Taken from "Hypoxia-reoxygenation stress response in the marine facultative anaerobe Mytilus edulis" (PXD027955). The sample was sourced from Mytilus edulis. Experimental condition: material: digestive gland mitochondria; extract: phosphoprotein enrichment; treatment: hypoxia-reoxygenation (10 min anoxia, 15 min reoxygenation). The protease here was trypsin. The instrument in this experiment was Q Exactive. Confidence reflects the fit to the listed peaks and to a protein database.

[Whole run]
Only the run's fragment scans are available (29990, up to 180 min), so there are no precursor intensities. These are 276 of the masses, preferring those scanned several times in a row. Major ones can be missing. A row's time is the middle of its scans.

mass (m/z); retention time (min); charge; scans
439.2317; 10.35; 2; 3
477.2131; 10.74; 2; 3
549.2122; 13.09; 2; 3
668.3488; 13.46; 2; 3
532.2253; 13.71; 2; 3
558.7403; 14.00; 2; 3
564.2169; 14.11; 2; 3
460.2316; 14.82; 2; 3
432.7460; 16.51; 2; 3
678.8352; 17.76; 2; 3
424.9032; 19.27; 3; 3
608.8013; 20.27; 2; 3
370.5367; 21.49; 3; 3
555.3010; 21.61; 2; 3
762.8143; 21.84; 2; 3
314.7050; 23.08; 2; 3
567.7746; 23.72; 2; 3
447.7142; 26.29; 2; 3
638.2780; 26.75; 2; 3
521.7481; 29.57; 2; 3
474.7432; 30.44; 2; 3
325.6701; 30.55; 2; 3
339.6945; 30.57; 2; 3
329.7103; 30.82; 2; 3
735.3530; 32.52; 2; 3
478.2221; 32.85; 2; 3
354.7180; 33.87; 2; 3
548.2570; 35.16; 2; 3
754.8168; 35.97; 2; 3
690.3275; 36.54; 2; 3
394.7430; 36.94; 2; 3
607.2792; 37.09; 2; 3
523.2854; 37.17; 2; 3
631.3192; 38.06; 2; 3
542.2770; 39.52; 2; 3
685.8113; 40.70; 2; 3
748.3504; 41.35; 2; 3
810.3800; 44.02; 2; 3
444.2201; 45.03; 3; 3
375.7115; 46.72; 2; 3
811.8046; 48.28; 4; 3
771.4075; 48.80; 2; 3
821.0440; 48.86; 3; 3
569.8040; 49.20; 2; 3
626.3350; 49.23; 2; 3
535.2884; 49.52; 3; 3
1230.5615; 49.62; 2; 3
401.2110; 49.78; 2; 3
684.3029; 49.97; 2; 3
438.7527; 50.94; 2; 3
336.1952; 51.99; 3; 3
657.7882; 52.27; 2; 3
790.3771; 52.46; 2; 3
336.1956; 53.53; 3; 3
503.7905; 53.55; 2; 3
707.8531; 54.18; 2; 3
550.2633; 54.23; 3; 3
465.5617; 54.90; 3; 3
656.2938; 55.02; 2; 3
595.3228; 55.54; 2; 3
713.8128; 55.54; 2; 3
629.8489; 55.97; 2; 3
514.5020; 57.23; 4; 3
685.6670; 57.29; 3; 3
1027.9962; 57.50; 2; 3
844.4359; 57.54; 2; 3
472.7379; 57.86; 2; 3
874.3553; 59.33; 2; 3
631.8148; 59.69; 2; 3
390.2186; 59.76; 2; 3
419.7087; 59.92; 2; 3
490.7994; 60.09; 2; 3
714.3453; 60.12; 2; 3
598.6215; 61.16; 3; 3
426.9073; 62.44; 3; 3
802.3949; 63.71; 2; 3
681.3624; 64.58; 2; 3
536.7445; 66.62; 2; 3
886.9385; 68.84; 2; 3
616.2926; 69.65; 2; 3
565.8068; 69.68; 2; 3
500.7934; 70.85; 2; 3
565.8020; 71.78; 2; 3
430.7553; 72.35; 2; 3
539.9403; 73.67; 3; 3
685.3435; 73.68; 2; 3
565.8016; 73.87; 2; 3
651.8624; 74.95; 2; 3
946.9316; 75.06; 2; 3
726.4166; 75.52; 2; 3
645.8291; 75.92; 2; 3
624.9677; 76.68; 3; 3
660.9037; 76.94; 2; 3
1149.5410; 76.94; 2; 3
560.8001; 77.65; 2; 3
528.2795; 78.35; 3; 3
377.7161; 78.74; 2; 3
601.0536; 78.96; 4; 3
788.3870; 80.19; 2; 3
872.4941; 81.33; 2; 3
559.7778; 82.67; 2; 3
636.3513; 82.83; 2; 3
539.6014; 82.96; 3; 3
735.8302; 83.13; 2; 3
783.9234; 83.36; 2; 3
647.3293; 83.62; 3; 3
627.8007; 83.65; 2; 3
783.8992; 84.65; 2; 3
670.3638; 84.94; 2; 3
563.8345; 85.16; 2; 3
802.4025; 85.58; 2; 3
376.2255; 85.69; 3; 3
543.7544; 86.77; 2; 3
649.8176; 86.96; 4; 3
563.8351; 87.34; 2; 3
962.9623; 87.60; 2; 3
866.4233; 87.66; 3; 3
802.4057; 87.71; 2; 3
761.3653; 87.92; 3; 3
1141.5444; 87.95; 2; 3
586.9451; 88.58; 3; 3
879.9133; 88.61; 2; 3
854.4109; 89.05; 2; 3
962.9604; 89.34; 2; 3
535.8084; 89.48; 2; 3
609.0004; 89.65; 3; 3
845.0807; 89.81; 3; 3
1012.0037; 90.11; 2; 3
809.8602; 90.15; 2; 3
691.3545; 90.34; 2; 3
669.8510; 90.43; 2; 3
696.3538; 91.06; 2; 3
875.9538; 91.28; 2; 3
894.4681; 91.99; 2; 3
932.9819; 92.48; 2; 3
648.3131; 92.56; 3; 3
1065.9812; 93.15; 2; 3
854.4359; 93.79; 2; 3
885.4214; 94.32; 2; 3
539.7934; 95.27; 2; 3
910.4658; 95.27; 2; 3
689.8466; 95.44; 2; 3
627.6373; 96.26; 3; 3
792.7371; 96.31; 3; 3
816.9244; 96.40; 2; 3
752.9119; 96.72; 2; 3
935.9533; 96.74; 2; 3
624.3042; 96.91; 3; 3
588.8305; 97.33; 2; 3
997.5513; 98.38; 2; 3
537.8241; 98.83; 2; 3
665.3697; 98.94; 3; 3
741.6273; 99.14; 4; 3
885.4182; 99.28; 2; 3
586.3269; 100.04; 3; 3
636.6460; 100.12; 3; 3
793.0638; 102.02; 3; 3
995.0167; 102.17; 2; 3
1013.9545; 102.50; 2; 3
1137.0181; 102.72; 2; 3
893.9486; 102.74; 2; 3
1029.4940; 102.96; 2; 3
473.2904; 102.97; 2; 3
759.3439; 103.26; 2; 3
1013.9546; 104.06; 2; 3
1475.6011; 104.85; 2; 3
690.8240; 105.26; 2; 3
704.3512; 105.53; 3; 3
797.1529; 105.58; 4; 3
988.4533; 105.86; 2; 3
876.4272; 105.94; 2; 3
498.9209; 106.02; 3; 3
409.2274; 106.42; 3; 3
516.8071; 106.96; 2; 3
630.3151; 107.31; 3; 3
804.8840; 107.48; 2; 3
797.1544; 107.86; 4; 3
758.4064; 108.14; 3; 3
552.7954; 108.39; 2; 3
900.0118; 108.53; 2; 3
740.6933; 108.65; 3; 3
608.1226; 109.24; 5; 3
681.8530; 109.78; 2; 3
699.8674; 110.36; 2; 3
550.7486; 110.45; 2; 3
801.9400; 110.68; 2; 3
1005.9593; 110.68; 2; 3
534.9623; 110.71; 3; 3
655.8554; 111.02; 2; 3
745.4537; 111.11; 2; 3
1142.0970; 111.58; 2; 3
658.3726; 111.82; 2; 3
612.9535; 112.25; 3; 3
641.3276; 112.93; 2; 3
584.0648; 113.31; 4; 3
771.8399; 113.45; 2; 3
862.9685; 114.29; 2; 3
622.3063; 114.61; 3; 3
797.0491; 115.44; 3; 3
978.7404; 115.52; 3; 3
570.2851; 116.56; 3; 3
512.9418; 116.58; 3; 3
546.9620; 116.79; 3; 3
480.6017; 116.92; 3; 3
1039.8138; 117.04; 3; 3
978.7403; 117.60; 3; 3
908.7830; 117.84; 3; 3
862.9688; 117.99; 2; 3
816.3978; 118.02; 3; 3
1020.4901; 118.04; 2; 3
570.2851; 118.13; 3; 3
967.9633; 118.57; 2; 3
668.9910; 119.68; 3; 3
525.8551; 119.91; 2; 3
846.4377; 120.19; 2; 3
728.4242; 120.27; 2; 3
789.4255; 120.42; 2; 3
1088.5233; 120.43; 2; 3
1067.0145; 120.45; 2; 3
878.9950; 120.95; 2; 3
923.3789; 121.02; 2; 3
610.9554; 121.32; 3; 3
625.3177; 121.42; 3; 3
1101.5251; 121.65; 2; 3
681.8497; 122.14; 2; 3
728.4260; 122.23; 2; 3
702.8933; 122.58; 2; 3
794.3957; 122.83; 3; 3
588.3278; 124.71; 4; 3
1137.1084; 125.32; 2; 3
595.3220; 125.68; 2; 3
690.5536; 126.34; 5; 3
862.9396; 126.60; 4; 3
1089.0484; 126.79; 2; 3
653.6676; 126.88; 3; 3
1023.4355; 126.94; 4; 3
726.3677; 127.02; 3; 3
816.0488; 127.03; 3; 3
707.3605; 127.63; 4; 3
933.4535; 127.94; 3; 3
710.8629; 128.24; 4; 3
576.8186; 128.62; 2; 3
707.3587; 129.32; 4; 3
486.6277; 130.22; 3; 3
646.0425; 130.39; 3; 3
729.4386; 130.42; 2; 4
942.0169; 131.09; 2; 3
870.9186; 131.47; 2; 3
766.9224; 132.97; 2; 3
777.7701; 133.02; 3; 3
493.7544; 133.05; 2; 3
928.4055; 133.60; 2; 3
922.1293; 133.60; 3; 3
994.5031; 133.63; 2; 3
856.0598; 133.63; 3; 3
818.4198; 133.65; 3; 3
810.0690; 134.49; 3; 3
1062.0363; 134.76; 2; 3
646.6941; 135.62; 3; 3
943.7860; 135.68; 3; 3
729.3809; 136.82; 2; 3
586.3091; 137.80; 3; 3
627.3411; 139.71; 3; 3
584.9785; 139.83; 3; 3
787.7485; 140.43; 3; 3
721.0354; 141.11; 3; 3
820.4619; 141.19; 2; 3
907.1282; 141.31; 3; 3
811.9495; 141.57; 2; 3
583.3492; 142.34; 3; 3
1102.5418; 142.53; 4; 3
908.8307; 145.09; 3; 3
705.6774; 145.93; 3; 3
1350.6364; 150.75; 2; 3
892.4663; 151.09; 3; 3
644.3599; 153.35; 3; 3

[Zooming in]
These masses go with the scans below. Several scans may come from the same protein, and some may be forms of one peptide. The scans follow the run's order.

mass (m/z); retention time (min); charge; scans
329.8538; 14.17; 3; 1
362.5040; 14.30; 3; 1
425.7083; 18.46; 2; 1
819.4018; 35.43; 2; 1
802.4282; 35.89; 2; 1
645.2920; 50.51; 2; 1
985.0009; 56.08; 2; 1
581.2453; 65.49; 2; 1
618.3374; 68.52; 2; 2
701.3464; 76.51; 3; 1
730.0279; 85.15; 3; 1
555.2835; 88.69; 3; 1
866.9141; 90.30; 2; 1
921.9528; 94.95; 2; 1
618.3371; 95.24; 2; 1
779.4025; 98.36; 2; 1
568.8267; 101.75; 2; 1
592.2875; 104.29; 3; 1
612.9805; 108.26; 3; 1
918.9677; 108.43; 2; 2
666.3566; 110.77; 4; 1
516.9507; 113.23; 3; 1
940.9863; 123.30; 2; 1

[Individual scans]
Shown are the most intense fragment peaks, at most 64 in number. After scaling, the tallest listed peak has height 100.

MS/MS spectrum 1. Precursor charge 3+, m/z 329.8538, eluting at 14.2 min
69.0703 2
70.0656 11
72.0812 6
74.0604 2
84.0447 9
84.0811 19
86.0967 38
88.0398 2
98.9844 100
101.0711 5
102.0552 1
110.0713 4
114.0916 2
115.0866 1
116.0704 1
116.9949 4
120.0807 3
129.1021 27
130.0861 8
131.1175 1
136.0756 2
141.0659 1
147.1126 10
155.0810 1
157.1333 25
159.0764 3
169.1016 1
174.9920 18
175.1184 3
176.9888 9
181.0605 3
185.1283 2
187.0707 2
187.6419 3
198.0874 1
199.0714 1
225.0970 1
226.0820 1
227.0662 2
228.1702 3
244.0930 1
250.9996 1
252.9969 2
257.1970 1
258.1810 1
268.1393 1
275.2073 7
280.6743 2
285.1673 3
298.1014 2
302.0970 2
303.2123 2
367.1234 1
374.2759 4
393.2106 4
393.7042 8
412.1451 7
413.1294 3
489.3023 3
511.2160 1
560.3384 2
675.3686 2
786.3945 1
Possible sequences: {"AIQDADVKK": "very strong, 99%"}
Source protein: DnaK (MEDL_37204, A0A8S3T4L3)
Fragment matches: imm. L/I at 86.0967, y1-H2O+ at 129.1021, a2+ at 157.1333, imm. K-NH3 at 84.0811, y1+ at 147.1126, imm. Q-NH3 at 84.0447, y1-NH3+ at 130.0861, y7-NH3++ at 393.7042, y2+ at 275.2073, imm. V at 72.0812, imm. Q at 101.0711, y7-H2O++ at 393.2106, y3+ at 374.2759, y4+ at 489.3023, y3++ at 187.6419, imm. D at 88.0398, y6+ at 675.3686, DAD internal at 302.0970, b2+ at 185.1283, y1++ at 74.0604, y5+ at 560.3384, y5++ at 280.6743, y2-H2O+ at 257.1970, y2-NH3+ at 258.1810, y7-NH3+ at 786.3945

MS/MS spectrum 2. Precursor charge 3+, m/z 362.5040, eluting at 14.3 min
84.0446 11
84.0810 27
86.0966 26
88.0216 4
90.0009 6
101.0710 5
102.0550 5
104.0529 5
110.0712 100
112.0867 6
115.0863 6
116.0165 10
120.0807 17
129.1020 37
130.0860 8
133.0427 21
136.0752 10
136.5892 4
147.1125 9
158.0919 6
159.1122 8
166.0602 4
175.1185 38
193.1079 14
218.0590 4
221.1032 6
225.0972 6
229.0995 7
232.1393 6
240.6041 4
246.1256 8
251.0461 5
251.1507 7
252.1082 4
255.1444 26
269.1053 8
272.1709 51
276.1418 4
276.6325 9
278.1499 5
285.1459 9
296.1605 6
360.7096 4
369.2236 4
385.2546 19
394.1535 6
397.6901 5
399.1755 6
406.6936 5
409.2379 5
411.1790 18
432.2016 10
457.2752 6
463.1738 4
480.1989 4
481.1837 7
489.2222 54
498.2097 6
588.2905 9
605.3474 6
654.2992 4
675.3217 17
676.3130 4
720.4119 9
Possible sequences: {"C(cam)IHSVGC(cam)PR": "very strong, 99%"}
Source protein: phosphoenolpyruvate carboxykinase (GTP) (MEDL_62370, A0A8S3UYT5)
Fragment matches: imm. H at 110.0712, y4+ at 489.2222, y2+ at 272.1709, y1+ at 175.1185, imm. L/I at 86.0966, y2-NH3+ at 255.1444, a1+ at 133.0427, b3+ at 411.1790, y6+ at 675.3217, y3+ at 432.2016, y5+ at 588.2905, a2+ at 246.1256, IH internal at 251.1507, b4+ at 498.2097, y1-NH3+ at 158.0919, HS internal at 225.0972, imm. R-NH3 at 112.0867, y7-H2O++ at 397.6901, y7++ at 406.6936, b4-H2O+ at 480.1989, b4-H2O++ at 240.6041, GC(cam) internal at 218.0590, b6+ at 654.2992, y2++ at 136.5892

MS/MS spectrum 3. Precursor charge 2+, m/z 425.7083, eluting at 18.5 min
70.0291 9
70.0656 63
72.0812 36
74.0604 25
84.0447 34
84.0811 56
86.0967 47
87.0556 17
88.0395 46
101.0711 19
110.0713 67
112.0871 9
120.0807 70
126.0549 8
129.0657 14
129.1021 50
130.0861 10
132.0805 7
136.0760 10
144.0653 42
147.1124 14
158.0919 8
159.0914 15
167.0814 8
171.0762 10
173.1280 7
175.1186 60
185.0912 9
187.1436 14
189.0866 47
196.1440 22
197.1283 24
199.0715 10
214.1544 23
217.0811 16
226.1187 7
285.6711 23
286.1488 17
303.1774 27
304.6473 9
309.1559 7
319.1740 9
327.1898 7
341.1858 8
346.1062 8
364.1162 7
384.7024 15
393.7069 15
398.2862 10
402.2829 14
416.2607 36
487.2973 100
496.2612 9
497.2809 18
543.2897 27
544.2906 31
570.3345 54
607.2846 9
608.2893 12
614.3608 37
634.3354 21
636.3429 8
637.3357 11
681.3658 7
Possible sequences: {"DTM(ox)ALQR": "very strong, 99%"}
Source protein: DnaK (MEDL_37204, A0A8S3T4L3)
Fragment matches: y4+ at 487.2973, y1+ at 175.1186, y5-CH4SO+ at 570.3345, a2+ at 189.0866, imm. L/I at 86.0967, a1+ at 88.0395, y3+ at 416.2607, imm. Q-NH3 at 84.0447, y2+ at 303.1774, imm. T at 74.0604, y5+ at 634.3354, imm. Q at 101.0711, y2-NH3+ at 286.1488, b2+ at 217.0811, p-CH4SO++ at 393.7069, b2-H2O+ at 199.0715, imm. R-NH3 at 112.0871, y1-NH3+ at 158.0919, b3-H2O+ at 346.1062, b3+ at 364.1162, y5-NH3++ at 309.1559

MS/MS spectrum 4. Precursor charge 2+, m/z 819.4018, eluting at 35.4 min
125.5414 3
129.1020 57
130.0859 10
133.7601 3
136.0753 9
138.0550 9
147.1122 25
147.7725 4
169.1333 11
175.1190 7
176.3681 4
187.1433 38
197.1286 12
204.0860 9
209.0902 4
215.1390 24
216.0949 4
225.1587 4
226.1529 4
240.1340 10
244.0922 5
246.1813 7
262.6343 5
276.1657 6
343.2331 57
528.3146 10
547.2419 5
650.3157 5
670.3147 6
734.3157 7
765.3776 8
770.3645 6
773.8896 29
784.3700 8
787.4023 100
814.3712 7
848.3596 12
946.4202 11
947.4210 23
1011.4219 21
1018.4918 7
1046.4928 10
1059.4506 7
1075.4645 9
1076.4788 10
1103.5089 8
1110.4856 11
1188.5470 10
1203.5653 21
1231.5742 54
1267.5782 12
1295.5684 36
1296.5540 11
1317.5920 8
Possible sequences: {"M(ox)RETAENYVGQPVK": "very strong, 99%"}
Source protein: DnaK (MEDL_37204, A0A8S3T4L3)
Fragment matches: p-CH4SO++ at 787.4023, y1-H2O+ at 129.1020, y3+ at 343.2331, b11-CH4SO+ at 1231.5742, b11+ at 1295.5684, y1+ at 147.1122, b8-CH4SO+ at 947.4210, b8+ at 1011.4219, b7+ at 848.3596, a11+ at 1267.5782, b9+ at 1110.4856, y1-NH3+ at 130.0859, y5+ at 528.3146, b9-CH4SO+ at 1046.4928, imm. Y at 136.0753, b10-CH4SO+ at 1103.5089, b6+ at 734.3157, y2+ at 246.1813, b6-CH4SO+ at 670.3147, b9-NH3++ at 547.2419

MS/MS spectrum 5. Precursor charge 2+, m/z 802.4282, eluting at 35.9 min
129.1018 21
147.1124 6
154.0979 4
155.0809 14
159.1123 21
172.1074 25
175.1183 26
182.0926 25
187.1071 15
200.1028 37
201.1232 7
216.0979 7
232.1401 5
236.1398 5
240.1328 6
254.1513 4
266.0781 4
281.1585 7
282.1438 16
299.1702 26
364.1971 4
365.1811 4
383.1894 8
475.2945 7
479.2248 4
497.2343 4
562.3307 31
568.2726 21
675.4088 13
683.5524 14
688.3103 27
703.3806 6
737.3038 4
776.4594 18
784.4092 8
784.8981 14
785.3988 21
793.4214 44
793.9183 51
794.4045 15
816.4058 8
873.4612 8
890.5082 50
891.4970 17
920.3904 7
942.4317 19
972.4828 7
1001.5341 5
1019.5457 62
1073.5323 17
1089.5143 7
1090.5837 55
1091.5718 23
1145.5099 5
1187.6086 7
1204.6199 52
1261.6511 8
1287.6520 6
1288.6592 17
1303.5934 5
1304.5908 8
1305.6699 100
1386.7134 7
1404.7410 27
Possible sequences: {"QAVTNAENTLSATKR": "strong, 90%"}
Source protein: DnaK (MEDL_37204, A0A8S3T4L3)
Fragment matches: y12+ at 1305.6699, y9+ at 1019.5457, y10+ at 1090.5837, y11+ at 1204.6199, p-NH3++ at 793.9183, y8+ at 890.5082, p-H2O++ at 793.4214, b2+ at 200.1028, y5+ at 562.3307, y13+ at 1404.7410, b3+ at 299.1702, y1+ at 175.1183, b2-H2O+ at 182.0926, a2+ at 172.1074, b6-NH3+ at 568.2726, y7+ at 776.4594, y12-NH3+ at 1288.6592, b3-NH3+ at 282.1438, y6+ at 675.4088, b4-NH3+ at 383.1894, y11-NH3+ at 1187.6086, y4+ at 475.2945, b3-H2O+ at 281.1585, TN internal at 216.0979, VT internal at 201.1232, y13-H2O+ at 1386.7134, y12-H2O+ at 1287.6520, y9-H2O+ at 1001.5341, b5-NH3+ at 497.2343

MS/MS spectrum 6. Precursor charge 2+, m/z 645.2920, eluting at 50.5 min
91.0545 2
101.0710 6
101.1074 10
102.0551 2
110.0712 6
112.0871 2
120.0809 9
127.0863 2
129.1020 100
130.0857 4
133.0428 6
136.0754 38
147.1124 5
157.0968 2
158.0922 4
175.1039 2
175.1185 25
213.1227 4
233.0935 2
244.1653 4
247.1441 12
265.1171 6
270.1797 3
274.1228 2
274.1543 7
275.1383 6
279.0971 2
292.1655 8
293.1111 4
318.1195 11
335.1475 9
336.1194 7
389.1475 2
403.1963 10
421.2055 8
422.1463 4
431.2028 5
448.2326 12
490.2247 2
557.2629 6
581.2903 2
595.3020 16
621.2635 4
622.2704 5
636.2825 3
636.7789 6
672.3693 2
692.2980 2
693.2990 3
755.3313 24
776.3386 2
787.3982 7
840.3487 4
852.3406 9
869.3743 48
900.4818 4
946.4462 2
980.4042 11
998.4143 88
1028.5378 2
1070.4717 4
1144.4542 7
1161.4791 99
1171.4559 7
Possible sequences: {"KYENC(cam)FLC(cam)R": "very strong, 99%"}
Source protein: phosphoenolpyruvate carboxykinase (GTP) (MEDL_62370, A0A8S3UYT5)
Fragment matches: y8+ at 1161.4791, y7+ at 998.4143, y6+ at 869.3743, imm. Y at 136.0754, y1+ at 175.1185, y5+ at 755.3313, y4+ at 595.3020, y3+ at 448.2326, y7-H2O+ at 980.4042, y2-NH3+ at 318.1195, a1+ at 101.1074, b3-H2O+ at 403.1963, y6-NH3+ at 852.3406, y2+ at 335.1475, imm. F at 120.0809, b3+ at 421.2055, b2+ at 292.1655, b2-H2O+ at 274.1543, y8-NH3+ at 1144.4542, b2-NH3+ at 275.1383, p-NH3++ at 636.7789, YE-CO internal at 265.1171, imm. C(cam) at 133.0428, y3-NH3+ at 431.2028, y1-NH3+ at 158.0922, YE internal at 293.1111, NC(cam)F internal at 422.1463, p-H2O++ at 636.2825, imm. R-NH3 at 112.0871, imm. E at 102.0551, LC(cam) internal at 274.1228

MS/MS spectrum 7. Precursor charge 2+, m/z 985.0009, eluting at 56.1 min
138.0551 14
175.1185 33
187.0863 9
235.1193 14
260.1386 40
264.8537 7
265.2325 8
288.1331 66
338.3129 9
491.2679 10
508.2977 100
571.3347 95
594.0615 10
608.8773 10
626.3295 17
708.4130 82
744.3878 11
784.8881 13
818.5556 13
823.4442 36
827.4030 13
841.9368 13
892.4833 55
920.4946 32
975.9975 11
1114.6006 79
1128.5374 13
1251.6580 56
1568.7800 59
Possible sequences: {"TWISTEHKYDTVPHVR": "very strong, 99%"}
Source protein: phosphoenolpyruvate carboxykinase (GTP) (MEDL_62370, A0A8S3UYT5)
Fragment matches: y4+ at 508.2977, y6+ at 708.4130, y9+ at 1114.6006, b2+ at 288.1331, y13+ at 1568.7800, y10+ at 1251.6580, a2+ at 260.1386, y7+ at 823.4442, y1+ at 175.1185, y10++ at 626.3295, PH internal at 235.1193, y13++ at 784.8881, b9-H2O+ at 1128.5374, p-H2O++ at 975.9975, y4-NH3+ at 491.2679

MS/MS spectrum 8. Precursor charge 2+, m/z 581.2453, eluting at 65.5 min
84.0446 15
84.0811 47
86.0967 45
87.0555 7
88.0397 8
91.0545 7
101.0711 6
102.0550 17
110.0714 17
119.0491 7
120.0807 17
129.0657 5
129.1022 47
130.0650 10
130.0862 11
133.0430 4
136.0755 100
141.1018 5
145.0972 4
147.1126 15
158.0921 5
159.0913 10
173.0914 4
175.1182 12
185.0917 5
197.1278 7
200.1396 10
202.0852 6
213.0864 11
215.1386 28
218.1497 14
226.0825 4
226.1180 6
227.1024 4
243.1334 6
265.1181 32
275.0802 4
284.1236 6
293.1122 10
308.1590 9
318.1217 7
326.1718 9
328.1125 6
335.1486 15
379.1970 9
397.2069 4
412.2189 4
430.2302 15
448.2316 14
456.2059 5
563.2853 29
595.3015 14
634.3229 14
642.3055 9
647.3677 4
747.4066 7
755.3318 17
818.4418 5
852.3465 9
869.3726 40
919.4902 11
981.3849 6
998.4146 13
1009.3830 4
Relative to scan 6, this peptide measures about 128.09 Da lighter. Shared peaks include that scan's y1+, y2+, y3+, y4+, y5+, y6+ and y7+. Moved by the same mass: scan 6's b3+ to 293.1122 (b2+ here).
Possible sequences: {"YENC(cam)FLC(cam)R": "very strong, 99%"}
Source protein: phosphoenolpyruvate carboxykinase (GTP) (MEDL_62370, A0A8S3UYT5)
Fragment matches: imm. Y at 136.0755, imm. L/I at 86.0967, y6+ at 869.3726, a2+ at 265.1181, imm. F at 120.0807, y5+ at 755.3318, imm. E at 102.0550, y2+ at 335.1486, imm. E-H2O at 84.0446, y4+ at 595.3015, y3+ at 448.2316, y7+ at 998.4146, y1+ at 175.1182, b2+ at 293.1122, y6-NH3+ at 852.3465, y2-NH3+ at 318.1217, imm. N at 87.0555, y7-NH3+ at 981.3849, y1-NH3+ at 158.0921, NC(cam) internal at 275.0802, imm. C(cam) at 133.0430
Apparently also in the isolation window: EITALAPSTMK (2+, m/z 581.31): y1+ at 147.1126, b2+ at 243.1334, y3+ at 379.1970, y5+ at 563.2853, y6+ at 634.3229, y7+ at 747.4066, y8+ at 818.4418, y9+ at 919.4902

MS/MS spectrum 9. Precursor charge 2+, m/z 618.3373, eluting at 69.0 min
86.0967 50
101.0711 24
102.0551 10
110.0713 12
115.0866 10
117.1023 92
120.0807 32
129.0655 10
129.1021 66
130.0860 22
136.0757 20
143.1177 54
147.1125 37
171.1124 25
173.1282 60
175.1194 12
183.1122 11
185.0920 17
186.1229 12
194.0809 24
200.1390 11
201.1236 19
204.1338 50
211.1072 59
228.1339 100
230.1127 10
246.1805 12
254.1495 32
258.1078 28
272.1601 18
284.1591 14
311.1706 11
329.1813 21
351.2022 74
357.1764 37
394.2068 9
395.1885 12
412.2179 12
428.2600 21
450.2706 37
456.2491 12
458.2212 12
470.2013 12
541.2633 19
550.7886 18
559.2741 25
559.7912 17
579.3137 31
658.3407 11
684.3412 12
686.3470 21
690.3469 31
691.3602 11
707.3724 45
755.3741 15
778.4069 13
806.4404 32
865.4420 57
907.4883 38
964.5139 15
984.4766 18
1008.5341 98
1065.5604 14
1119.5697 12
Possible sequences: {"VQTTVQEVFGK": "very strong, 99%"}
Source protein: DnaK (MEDL_37204, A0A8S3T4L3)
Fragment matches: b2+ at 228.1339, y9+ at 1008.5341, y3+ at 351.2022, y1-H2O+ at 129.1021, TV-CO internal at 173.1282, b2-NH3+ at 211.1072, y2+ at 204.1338, y6+ at 707.3724, y8+ at 907.4883, y1+ at 147.1125, VQE internal at 357.1764, y4+ at 450.2706, y7+ at 806.4404, imm. F at 120.0807, y5+ at 579.3137, y6-NH3+ at 690.3469, QE internal at 258.1078, imm. Q at 101.0711, y1-NH3+ at 130.0860, b3+ at 329.1813, TV internal at 201.1236, y10-H2O++ at 559.7912, y10-NH3+ at 1119.5697, b4-H2O+ at 412.2179, TVQE internal at 458.2212, y2-H2O+ at 186.1229, b3-H2O+ at 311.1706, TV-H2O internal at 183.1122, a2+ at 200.1390, imm. E at 102.0551, QT internal at 230.1127

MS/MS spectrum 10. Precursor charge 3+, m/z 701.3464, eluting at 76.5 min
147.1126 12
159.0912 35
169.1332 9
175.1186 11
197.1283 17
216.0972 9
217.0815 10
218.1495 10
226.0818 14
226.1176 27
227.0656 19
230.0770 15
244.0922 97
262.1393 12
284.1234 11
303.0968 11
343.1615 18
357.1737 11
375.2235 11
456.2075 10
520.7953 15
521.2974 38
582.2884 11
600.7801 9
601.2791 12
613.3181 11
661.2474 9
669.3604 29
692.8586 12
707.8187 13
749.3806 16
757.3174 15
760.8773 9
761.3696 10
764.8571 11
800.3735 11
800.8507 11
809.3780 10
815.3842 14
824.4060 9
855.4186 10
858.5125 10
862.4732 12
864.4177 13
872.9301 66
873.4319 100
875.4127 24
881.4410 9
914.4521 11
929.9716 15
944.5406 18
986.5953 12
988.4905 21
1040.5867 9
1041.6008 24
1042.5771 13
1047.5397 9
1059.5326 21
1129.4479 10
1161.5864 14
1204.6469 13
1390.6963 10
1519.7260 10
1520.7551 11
Possible sequences: {"DQLPQEEC(cam)DKLREEIAK isolated at M+1": "very strong, 99%"}
Source protein: DnaK (MEDL_37204, A0A8S3T4L3)
Fragment matches: y14++ iso1 at 873.4319, b2+ at 244.0922, y14++ at 872.9301, b2-NH3+ at 227.0656, b2-H2O+ at 226.0818, y14-NH3++ at 864.4177, y1+ at 147.1126, y8+ at 986.5953, b5+ at 582.2884, b3+ at 357.1737, y2+ at 218.1495, y12+ at 1519.7260, y7+ at 858.5125, y11+ at 1390.6963, y13++ at 824.4060, a2+ at 216.0972

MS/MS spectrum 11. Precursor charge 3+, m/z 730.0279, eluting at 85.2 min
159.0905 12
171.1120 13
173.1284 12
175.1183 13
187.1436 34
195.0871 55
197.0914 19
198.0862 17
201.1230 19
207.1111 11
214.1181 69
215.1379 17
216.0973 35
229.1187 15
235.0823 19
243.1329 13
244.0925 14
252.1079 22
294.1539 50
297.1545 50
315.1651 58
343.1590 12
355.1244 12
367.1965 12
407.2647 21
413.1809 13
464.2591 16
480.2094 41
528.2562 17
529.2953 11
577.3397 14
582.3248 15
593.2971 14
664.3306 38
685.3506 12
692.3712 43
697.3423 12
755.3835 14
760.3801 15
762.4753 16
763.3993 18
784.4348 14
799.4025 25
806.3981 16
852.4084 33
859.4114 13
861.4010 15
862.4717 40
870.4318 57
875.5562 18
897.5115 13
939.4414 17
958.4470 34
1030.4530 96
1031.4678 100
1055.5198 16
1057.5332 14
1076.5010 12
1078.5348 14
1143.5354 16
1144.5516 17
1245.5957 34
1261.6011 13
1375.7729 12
Possible sequences: {"GHVIGIDLGTTNSC(cam)VAIM(ox)EGK": "very strong, 99%"}
Source protein: DnaK (MEDL_37204, A0A8S3T4L3)
Fragment matches: y3-H2O+ at 315.1651, b2+ at 195.0871, b3+ at 294.1539, y5++ at 297.1545, b7+ at 692.3712, y4+ at 480.2094, b9+ at 862.4717, y6+ at 664.3306, y7+ at 763.3993, y18-NH3++ at 939.4414, b5+ at 464.2591, y5+ at 593.2971, b6+ at 577.3397, y5-CH4SO+ at 529.2953

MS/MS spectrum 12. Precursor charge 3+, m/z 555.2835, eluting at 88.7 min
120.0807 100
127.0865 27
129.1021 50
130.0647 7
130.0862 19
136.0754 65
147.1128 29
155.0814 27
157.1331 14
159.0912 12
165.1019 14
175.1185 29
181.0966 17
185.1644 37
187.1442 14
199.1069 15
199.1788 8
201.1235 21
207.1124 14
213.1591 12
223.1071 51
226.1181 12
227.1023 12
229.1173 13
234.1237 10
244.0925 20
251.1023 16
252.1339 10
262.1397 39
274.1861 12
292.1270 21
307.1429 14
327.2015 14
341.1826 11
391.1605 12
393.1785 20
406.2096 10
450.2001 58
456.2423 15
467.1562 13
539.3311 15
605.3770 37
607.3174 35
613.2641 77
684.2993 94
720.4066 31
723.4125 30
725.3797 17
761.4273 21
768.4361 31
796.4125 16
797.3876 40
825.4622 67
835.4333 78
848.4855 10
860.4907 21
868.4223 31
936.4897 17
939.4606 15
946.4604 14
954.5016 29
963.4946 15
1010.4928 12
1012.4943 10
Possible sequences: {"VINEPTAAALAYGMDK": "very strong, 99%"}
Source protein: DnaK (MEDL_37204, A0A8S3T4L3)
Fragment matches: y6+ at 684.2993, y5+ at 613.2641, imm. Y at 136.0754, y4+ at 450.2001, y1-H2O+ at 129.1021, y7+ at 797.3876, y2+ at 262.1397, a2+ at 185.1644, y8+ at 868.4223, y1+ at 147.1128, AYG internal at 292.1270, y3+ at 393.1785, y1-NH3+ at 130.0862, b7+ at 725.3797, b8+ at 796.4125, b4+ at 456.2423, y9+ at 939.4606, b3+ at 327.2015, YGMD internal at 467.1562, y10+ at 1010.4928, b2+ at 213.1591, PTAA internal at 341.1826

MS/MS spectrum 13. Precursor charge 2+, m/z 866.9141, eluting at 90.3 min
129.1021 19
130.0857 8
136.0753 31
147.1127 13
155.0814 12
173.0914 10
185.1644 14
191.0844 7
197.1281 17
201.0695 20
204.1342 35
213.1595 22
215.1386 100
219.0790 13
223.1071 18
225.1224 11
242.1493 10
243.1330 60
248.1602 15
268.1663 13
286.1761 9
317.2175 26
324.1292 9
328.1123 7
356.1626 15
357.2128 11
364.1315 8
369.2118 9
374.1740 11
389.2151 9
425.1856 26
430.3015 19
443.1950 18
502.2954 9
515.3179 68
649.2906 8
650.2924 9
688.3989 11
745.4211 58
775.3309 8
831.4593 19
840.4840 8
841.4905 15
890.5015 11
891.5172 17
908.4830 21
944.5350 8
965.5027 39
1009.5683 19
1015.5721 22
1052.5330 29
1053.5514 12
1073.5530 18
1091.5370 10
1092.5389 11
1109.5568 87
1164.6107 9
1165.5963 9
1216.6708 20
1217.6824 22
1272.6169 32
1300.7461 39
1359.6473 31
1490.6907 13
Possible sequences: {"EIMSYGSGYGGNSLLGK": "very strong, 99%"}
Source protein: phosphoenolpyruvate carboxykinase (GTP) (MEDL_62370, A0A8S3UYT5)
Fragment matches: a2+ at 215.1386, y12+ at 1109.5568, b2+ at 243.1330, y8+ at 745.4211, y10+ at 965.5027, y2+ at 204.1342, y13+ at 1272.6169, imm. Y at 136.0753, y14+ at 1359.6473, y11+ at 1052.5330, y3+ at 317.2175, y9+ at 908.4830, MS-H2O internal at 201.0695, y4+ at 430.3015, y1-H2O+ at 129.1021, b4-H2O+ at 443.1950, b3-H2O+ at 356.1626, y1+ at 147.1127, MS internal at 219.0790, y15+ at 1490.6907, b3+ at 374.1740, b2-H2O+ at 225.1224, y7+ at 688.3989, y12-NH3+ at 1092.5389, y12-H2O+ at 1091.5370, y1-NH3+ at 130.0857, MS-CO internal at 191.0844

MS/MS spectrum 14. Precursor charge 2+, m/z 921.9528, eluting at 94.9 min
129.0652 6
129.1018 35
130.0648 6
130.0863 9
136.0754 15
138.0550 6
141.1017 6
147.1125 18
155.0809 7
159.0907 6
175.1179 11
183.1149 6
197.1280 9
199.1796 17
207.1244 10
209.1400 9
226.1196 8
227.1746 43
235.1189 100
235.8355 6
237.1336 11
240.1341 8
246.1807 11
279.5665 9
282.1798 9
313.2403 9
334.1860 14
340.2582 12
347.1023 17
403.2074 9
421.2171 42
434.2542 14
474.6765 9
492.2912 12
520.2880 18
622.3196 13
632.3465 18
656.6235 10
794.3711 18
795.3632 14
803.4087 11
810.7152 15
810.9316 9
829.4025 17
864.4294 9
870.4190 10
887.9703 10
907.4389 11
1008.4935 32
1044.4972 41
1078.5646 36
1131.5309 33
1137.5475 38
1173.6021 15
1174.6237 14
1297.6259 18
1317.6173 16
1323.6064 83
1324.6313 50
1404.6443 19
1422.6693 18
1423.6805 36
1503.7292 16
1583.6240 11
Possible sequences: {"VSPHVWETLGDNDFVK": "very strong, 99%"}
Source protein: a variant or close relative of phosphoenolpyruvate carboxykinase (GTP) (MEDL_62370, A0A8S3UYT5)
Fragment matches: y11+ at 1323.6064, b4+ at 421.2171, y10+ at 1137.5475, y1-H2O+ at 129.1018, y9+ at 1008.4935, b5+ at 520.2880, y12+ at 1422.6693, y7+ at 794.3711, y1+ at 147.1125, b12-H2O+ at 1317.6173, PHV internal at 334.1860, y5+ at 622.3196, a5+ at 492.2912, y2+ at 246.1807, y8+ at 907.4389, y1-NH3+ at 130.0863, b4-H2O+ at 403.2074, imm. W at 159.0907

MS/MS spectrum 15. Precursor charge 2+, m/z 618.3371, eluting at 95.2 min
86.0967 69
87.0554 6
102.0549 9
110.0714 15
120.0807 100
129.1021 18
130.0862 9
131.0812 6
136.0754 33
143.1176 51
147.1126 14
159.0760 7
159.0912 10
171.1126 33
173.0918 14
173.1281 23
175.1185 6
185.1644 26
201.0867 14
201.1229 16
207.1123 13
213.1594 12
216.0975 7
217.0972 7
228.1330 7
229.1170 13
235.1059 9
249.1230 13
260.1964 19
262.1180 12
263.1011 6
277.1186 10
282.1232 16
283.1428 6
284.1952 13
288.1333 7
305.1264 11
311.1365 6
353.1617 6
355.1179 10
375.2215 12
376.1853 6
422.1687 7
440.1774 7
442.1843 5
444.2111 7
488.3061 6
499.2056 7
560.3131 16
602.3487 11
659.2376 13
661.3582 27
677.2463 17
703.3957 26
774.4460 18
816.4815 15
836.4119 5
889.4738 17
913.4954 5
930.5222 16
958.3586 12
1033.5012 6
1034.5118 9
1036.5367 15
Possible sequences: {"ASFNLTNIDLK": "very strong, 99%"}
Source protein: a variant or close relative of phosphoenolpyruvate carboxykinase (GTP) (MEDL_62370, A0A8S3UYT5)
Fragment matches: imm. F at 120.0807, imm. L/I at 86.0967, y6+ at 703.3957, y2+ at 260.1964, y1-H2O+ at 129.1021, y8+ at 930.5222, y7+ at 816.4815, y1+ at 147.1126, y3+ at 375.2215, y5+ at 602.3487, y1-NH3+ at 130.0862, b3-H2O+ at 288.1333, b2+ at 159.0760, a2+ at 131.0812, y4+ at 488.3061, imm. N at 87.0554, y8-NH3+ at 913.4954

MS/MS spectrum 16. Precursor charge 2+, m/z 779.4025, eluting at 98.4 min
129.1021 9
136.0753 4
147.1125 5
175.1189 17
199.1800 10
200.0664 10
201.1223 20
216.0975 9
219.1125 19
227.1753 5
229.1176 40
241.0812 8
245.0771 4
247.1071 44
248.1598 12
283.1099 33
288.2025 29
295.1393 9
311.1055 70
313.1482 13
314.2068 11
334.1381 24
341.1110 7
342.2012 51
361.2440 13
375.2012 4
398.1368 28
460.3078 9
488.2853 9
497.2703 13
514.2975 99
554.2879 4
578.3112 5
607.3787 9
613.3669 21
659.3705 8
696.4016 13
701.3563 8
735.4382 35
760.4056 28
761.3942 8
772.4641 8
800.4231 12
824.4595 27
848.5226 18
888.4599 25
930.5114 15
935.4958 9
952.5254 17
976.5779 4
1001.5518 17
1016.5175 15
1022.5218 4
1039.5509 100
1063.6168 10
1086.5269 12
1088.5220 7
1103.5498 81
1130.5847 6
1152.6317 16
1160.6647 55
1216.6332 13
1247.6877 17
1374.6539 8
Possible sequences: {"M(ox)YSPSQIGAFVLTK": "very strong, 99%"}
Source protein: DnaK (MEDL_37204, A0A8S3T4L3)
Fragment matches: b2+ at 311.1055, y11+ at 1160.6647, b2-CH4SO+ at 247.1071, y7+ at 735.4382, a2+ at 283.1099, b3+ at 398.1368, b3-CH4SO+ at 334.1381, y8+ at 848.5226, y12+ at 1247.6877, PSQ internal at 313.1482, y3+ at 361.2440, y2+ at 248.1598, VLT internal at 314.2068, y10+ at 1063.6168, y5+ at 607.3787, PSQ-H2O internal at 295.1393, y1-H2O+ at 129.1021, y4+ at 460.3078, y1+ at 147.1125, y9+ at 976.5779, GAFV internal at 375.2012, imm. Y at 136.0753, PSQIGA internal at 554.2879

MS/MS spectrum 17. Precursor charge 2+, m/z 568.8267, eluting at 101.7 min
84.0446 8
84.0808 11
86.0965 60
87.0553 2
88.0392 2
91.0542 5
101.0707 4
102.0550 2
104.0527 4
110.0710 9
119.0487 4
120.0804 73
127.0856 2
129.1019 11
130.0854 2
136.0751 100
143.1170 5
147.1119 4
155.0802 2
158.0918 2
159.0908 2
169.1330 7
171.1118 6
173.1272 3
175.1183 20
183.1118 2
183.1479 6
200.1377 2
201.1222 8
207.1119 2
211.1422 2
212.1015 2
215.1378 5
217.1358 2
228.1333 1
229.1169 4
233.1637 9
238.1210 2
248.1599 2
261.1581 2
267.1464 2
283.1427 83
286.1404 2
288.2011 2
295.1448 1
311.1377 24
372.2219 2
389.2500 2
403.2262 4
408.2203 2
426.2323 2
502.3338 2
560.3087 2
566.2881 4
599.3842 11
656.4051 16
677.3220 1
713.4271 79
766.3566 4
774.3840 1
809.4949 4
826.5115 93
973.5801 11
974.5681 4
Possible sequences: {"YFLGGPLTLR": "very strong, 99%"}
Source protein: SAM50 (MEDL_36870, A0A8S3STP7)
Fragment matches: imm. Y at 136.0751, y8+ at 826.5115, a2+ at 283.1427, y7+ at 713.4271, imm. F at 120.0804, imm. L/I at 86.0965, b2+ at 311.1377, y1+ at 175.1183, y6+ at 656.4051, y9+ at 973.5801, y5+ at 599.3842, FL-CO internal at 233.1637, LG internal at 171.1118, PL-CO internal at 183.1479, LG-CO internal at 143.1170, LT internal at 215.1378, y3+ at 389.2500, y2+ at 288.2011, y4+ at 502.3338, FL internal at 261.1581, GGP internal at 212.1015, y3-NH3+ at 372.2219, GP-CO internal at 127.0856, p-NH3++ at 560.3087, y1-NH3+ at 158.0918, GP internal at 155.0802, PL internal at 211.1422, LGG internal at 228.1333

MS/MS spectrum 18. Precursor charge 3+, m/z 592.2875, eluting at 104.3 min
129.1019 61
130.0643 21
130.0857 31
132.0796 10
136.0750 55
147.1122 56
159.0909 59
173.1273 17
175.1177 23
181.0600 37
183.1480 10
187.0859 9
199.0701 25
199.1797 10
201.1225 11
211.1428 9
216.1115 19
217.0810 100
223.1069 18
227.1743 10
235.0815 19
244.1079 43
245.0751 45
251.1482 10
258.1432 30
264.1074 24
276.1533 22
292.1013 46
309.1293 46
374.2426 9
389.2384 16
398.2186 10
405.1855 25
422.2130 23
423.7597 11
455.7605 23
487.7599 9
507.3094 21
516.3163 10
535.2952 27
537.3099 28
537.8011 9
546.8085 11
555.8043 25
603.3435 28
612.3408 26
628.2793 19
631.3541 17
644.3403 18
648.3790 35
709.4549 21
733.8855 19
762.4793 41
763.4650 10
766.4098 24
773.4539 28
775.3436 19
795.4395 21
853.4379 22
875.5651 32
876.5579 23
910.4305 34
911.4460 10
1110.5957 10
Possible sequences: {"DEGWLAEHM(ox)LIM(ox)GLK": "strong, 90%"}
Source protein: phosphoenolpyruvate carboxykinase (GTP) (MEDL_62370, A0A8S3UYT5)
Fragment matches: a2+ at 217.0810, y1-H2O+ at 129.1019, imm. W at 159.0909, y1+ at 147.1122, b2+ at 245.0751, y1-NH3+ at 130.0857, y7-CH4SO+ at 773.4539, y11-CH4SO++ at 612.3408, y8-CH4SO++ at 455.7605, y11++ at 644.3403, y10-CH4SO+ at 1110.5957, y8++ at 487.7599

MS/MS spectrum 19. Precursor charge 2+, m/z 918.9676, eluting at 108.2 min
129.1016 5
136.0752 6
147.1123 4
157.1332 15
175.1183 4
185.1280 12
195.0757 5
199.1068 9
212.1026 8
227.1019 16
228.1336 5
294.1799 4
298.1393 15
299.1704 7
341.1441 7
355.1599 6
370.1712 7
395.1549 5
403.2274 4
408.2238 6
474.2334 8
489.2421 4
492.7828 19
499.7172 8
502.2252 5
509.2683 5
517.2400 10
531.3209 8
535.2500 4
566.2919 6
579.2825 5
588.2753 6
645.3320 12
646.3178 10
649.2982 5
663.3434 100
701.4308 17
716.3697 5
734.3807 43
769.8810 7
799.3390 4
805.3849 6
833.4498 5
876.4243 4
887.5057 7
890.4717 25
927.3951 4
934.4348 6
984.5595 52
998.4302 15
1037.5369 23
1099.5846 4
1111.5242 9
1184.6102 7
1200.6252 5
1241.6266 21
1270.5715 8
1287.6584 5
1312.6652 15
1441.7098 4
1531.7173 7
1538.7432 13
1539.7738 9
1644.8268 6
Possible sequences: {"AINPEAGFFGVAPGTNFK": "very strong, 99%"}
Source protein: phosphoenolpyruvate carboxykinase (GTP) (MEDL_62370, A0A8S3UYT5)
Fragment matches: y6+ at 663.3434, y7+ at 734.3807, y9+ at 890.4717, y10+ at 1037.5369, y12+ at 1241.6266, PE internal at 227.1019, PEA internal at 298.1393, y13+ at 1312.6652, a2+ at 157.1332, b2+ at 185.1280, y6-H2O+ at 645.3320, PGTNF internal at 517.2400, y6-NH3+ at 646.3178, PE-CO internal at 199.1068, NP internal at 212.1026, y11+ at 1184.6102, NPE internal at 341.1441, b3+ at 299.1704, PGTN internal at 370.1712, y15++ at 769.8810, y3+ at 408.2238, y5+ at 566.2919, PEAG internal at 355.1599, y8+ at 833.4498, PEAGFF internal at 649.2982, y1-H2O+ at 129.1016, y7-H2O+ at 716.3697, y4+ at 509.2683, IN internal at 228.1336, PEAGF internal at 502.2252, y1+ at 147.1123, y2+ at 294.1799, y14+ at 1441.7098

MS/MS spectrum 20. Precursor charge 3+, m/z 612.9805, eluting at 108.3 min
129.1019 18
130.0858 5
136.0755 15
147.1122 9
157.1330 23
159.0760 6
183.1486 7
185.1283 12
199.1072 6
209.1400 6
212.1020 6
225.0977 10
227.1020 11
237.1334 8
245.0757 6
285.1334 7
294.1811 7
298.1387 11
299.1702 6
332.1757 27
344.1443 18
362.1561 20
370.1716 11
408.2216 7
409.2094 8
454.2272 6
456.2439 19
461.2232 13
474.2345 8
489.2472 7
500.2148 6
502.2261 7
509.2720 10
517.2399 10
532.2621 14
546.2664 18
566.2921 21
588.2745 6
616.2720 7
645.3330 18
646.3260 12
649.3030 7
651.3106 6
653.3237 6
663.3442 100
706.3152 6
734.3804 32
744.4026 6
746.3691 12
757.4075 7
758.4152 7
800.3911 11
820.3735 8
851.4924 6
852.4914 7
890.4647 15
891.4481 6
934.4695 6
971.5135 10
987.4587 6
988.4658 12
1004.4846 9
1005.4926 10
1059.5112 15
Same neutral mass as scan 19, at another charge and at about the same time. The peaks in common include scan 19's y1+, y2+, y3+, y4+, y5+, y6+, y7+ and y9+.
Possible sequences: {"AINPEAGFFGVAPGTNFK": "very strong, 99%"}
Source protein: phosphoenolpyruvate carboxykinase (GTP) (MEDL_62370, A0A8S3UYT5)
Fragment matches: y6+ at 663.3442, y7+ at 734.3804, y6++ at 332.1757, a2+ at 157.1330, y5+ at 566.2921, y1-H2O+ at 129.1019, y6-H2O+ at 645.3330, y9+ at 890.4647, b2+ at 185.1283, b8+ at 800.3911, PGTN internal at 370.1716, PEA internal at 298.1387, PE internal at 227.1020, PGTNF internal at 517.2399, b10+ iso1 at 1005.4926, y4+ at 509.2720, b10+ at 1004.4846, y1+ at 147.1122, y3+ at 408.2216, y2+ at 294.1811, PEAGF internal at 502.2261, INPE internal at 454.2272, PE-CO internal at 199.1072, b7+ at 653.3237, b10-NH3+ at 987.4587, NP internal at 212.1020, b3+ at 299.1702, GT internal at 159.0760, y1-NH3+ at 130.0858
Apparently also in the isolation window: SHHVAFSAELTHPIENMVADEVVHFDK (5+, m/z 612.70): b2+ at 225.0977, b3+ at 362.1561, y3+ at 409.2094, b4+ at 461.2232, b5+ at 532.2621, y4+ at 546.2664, y6+ at 744.4026, y8+ at 988.4658, y9+ at 1059.5112

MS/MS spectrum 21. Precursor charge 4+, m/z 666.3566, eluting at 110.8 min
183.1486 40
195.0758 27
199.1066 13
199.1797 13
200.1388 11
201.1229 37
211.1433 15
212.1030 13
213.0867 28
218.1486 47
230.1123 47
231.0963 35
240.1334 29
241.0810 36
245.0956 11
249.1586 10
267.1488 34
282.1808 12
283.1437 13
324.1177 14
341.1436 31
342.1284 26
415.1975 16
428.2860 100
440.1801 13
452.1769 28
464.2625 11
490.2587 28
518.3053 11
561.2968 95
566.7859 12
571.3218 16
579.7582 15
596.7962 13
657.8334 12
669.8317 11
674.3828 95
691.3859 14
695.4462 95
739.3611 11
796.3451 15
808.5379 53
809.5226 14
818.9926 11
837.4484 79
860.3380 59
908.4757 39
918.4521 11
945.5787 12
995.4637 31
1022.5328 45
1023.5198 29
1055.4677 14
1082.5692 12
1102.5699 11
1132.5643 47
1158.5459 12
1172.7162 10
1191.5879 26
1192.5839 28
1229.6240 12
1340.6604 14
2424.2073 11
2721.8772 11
Possible sequences: {"EETQFYEVHNIVVQHIGPIPIAK isolated at M+1": "strong, 85%", "other": "very weak, 15%"}
Source protein: a variant or close relative of phosphoenolpyruvate carboxykinase (GTP) (MEDL_62370, A0A8S3UYT5)
Fragment matches: y4+ at 428.2860, y7+ at 695.4462, y8+ at 808.5379, y2+ at 218.1486, y2-NH3+ at 201.1229, b2-H2O+ at 241.0810, a2+ at 231.0963, b3-H2O+ at 342.1284, FYE internal at 440.1801, PIA internal at 282.1808, y9+ at 945.5787, VHNI internal at 464.2625, y2-H2O+ at 200.1388, b15-H2O++ at 918.4521, y11+ at 1172.7162

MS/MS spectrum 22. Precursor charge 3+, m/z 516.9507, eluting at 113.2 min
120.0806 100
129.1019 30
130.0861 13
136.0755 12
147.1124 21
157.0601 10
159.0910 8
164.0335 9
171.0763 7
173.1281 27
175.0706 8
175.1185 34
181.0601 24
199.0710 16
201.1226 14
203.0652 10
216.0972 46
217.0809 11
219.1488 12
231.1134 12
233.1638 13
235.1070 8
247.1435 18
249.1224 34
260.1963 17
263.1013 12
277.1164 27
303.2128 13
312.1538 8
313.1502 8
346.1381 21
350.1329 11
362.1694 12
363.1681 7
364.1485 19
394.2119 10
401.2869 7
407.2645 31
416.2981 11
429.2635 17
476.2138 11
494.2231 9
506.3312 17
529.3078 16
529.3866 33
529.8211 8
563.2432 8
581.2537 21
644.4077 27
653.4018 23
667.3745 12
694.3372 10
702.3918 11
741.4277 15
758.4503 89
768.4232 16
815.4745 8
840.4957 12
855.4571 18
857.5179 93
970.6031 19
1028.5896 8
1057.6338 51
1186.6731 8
Possible sequences: {"SQFESIVNDLIKR": "very strong, 99%"}
Source protein: DnaK (MEDL_37204, A0A8S3T4L3)
Fragment matches: imm. F at 120.0806, y7+ at 857.5179, y6+ at 758.4503, y9+ at 1057.6338, b2+ at 216.0972, FE-CO internal at 249.1224, y1+ at 175.1185, FE internal at 277.1164, y5+ at 644.4077, SI-CO internal at 173.1281, b3-NH3+ at 346.1381, y8+ at 970.6031, FES internal at 364.1485, y7++ at 429.2635, b2-NH3+ at 199.0710, y6-NH3+ at 741.4277, SI internal at 201.1226, y2+ at 303.2128, y11++ at 667.3745, y7-NH3+ at 840.4957, ES internal at 217.0809, y3+ at 416.2981, y10+ at 1186.6731, b3+ at 363.1681

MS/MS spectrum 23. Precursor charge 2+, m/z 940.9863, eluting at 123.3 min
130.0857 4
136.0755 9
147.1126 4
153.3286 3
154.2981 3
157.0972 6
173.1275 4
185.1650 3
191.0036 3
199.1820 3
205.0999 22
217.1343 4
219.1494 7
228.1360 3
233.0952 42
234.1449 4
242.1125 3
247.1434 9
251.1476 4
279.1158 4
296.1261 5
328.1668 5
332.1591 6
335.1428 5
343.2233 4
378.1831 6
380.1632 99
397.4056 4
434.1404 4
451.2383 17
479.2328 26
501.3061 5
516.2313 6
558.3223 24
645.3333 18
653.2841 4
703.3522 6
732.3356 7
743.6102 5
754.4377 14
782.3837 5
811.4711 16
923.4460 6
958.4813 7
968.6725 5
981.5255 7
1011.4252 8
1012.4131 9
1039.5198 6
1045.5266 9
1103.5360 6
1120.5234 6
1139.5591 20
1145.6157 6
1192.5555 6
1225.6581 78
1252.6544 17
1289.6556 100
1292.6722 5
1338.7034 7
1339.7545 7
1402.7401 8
Possible sequences: {"TMFVIPFSM(ox)GPVGGPISK": "very strong, 99%"}
Source protein: phosphoenolpyruvate carboxykinase (GTP) (MEDL_62370, A0A8S3UYT5)
Fragment matches: y13+ at 1289.6556, b3+ at 380.1632, y13-CH4SO+ at 1225.6581, b2+ at 233.0952, b4+ at 479.2328, y6+ at 558.3223, a2+ at 205.0999, y13++ at 645.3333, a4+ at 451.2383, y9+ at 811.4711, y8+ at 754.4377, FV internal at 247.1434, y11+ at 1045.5266, y14+ at 1402.7401, FV-CO internal at 219.1494, VG internal at 157.0972, PFS internal at 332.1591, MFV internal at 378.1831, y5+ at 501.3061, y1+ at 147.1126, y1-NH3+ at 130.0857, MF internal at 279.1158, y2+ at 234.1449

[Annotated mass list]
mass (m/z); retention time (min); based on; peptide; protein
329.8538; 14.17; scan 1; AIQDADVKK; DnaK (A0A8S3T4L3)
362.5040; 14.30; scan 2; C(cam)IHSVGC(cam)PR; phosphoenolpyruvate carboxykinase (GTP) (A0A8S3UYT5)
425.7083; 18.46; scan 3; DTM(ox)ALQR; DnaK (A0A8S3T4L3)
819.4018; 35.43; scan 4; M(ox)RETAENYVGQPVK; DnaK (A0A8S3T4L3)
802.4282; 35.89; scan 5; QAVTNAENTLSATKR; DnaK (A0A8S3T4L3)
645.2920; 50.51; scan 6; KYENC(cam)FLC(cam)R; phosphoenolpyruvate carboxykinase (GTP) (A0A8S3UYT5)
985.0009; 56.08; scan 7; TWISTEHKYDTVPHVR; phosphoenolpyruvate carboxykinase (GTP) (A0A8S3UYT5)
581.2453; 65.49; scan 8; YENC(cam)FLC(cam)R; phosphoenolpyruvate carboxykinase (GTP) (A0A8S3UYT5)
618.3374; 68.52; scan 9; VQTTVQEVFGK; DnaK (A0A8S3T4L3)
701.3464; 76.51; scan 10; DQLPQEEC(cam)DKLREEIAK isolated at M+1; DnaK (A0A8S3T4L3)
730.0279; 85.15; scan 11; GHVIGIDLGTTNSC(cam)VAIM(ox)EGK; DnaK (A0A8S3T4L3)
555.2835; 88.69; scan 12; VINEPTAAALAYGMDK; DnaK (A0A8S3T4L3)
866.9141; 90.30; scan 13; EIMSYGSGYGGNSLLGK; phosphoenolpyruvate carboxykinase (GTP) (A0A8S3UYT5)
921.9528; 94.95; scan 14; VSPHVWETLGDNDFVK; a variant or close relative of phosphoenolpyruvate carboxykinase (GTP) (A0A8S3UYT5)
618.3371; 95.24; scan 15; ASFNLTNIDLK; a variant or close relative of phosphoenolpyruvate carboxykinase (GTP) (A0A8S3UYT5)
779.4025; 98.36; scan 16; M(ox)YSPSQIGAFVLTK; DnaK (A0A8S3T4L3)
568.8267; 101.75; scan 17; YFLGGPLTLR; SAM50 (A0A8S3STP7)
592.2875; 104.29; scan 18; DEGWLAEHM(ox)LIM(ox)GLK; phosphoenolpyruvate carboxykinase (GTP) (A0A8S3UYT5)
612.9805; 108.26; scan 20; AINPEAGFFGVAPGTNFK; phosphoenolpyruvate carboxykinase (GTP) (A0A8S3UYT5)
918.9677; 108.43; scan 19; AINPEAGFFGVAPGTNFK; phosphoenolpyruvate carboxykinase (GTP) (A0A8S3UYT5)
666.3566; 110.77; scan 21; EETQFYEVHNIVVQHIGPIPIAK isolated at M+1; a variant or close relative of phosphoenolpyruvate carboxykinase (GTP) (A0A8S3UYT5)
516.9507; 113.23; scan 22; SQFESIVNDLIKR; DnaK (A0A8S3T4L3)
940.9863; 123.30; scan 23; TMFVIPFSM(ox)GPVGGPISK; phosphoenolpyruvate carboxykinase (GTP) (A0A8S3UYT5)

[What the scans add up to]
- Scans 1, 3, 4, 5, 9, 10, 11, 12, 16 and 22: 10 peptides of DnaK (MEDL_37204, A0A8S3T4L3). These scans cover residues 51-71, 106-120, 158-185, 217-232, 299-305, 347-359, 367-375, 393-403 and 601-617 of its 697 residues.
- Scans 2, 6, 7, 8, 13, 14, 15, 18, 19, 20, 21 and 23: 11 peptides of phosphoenolpyruvate carboxykinase (GTP) (MEDL_62370, A0A8S3UYT5) or of its close relatives.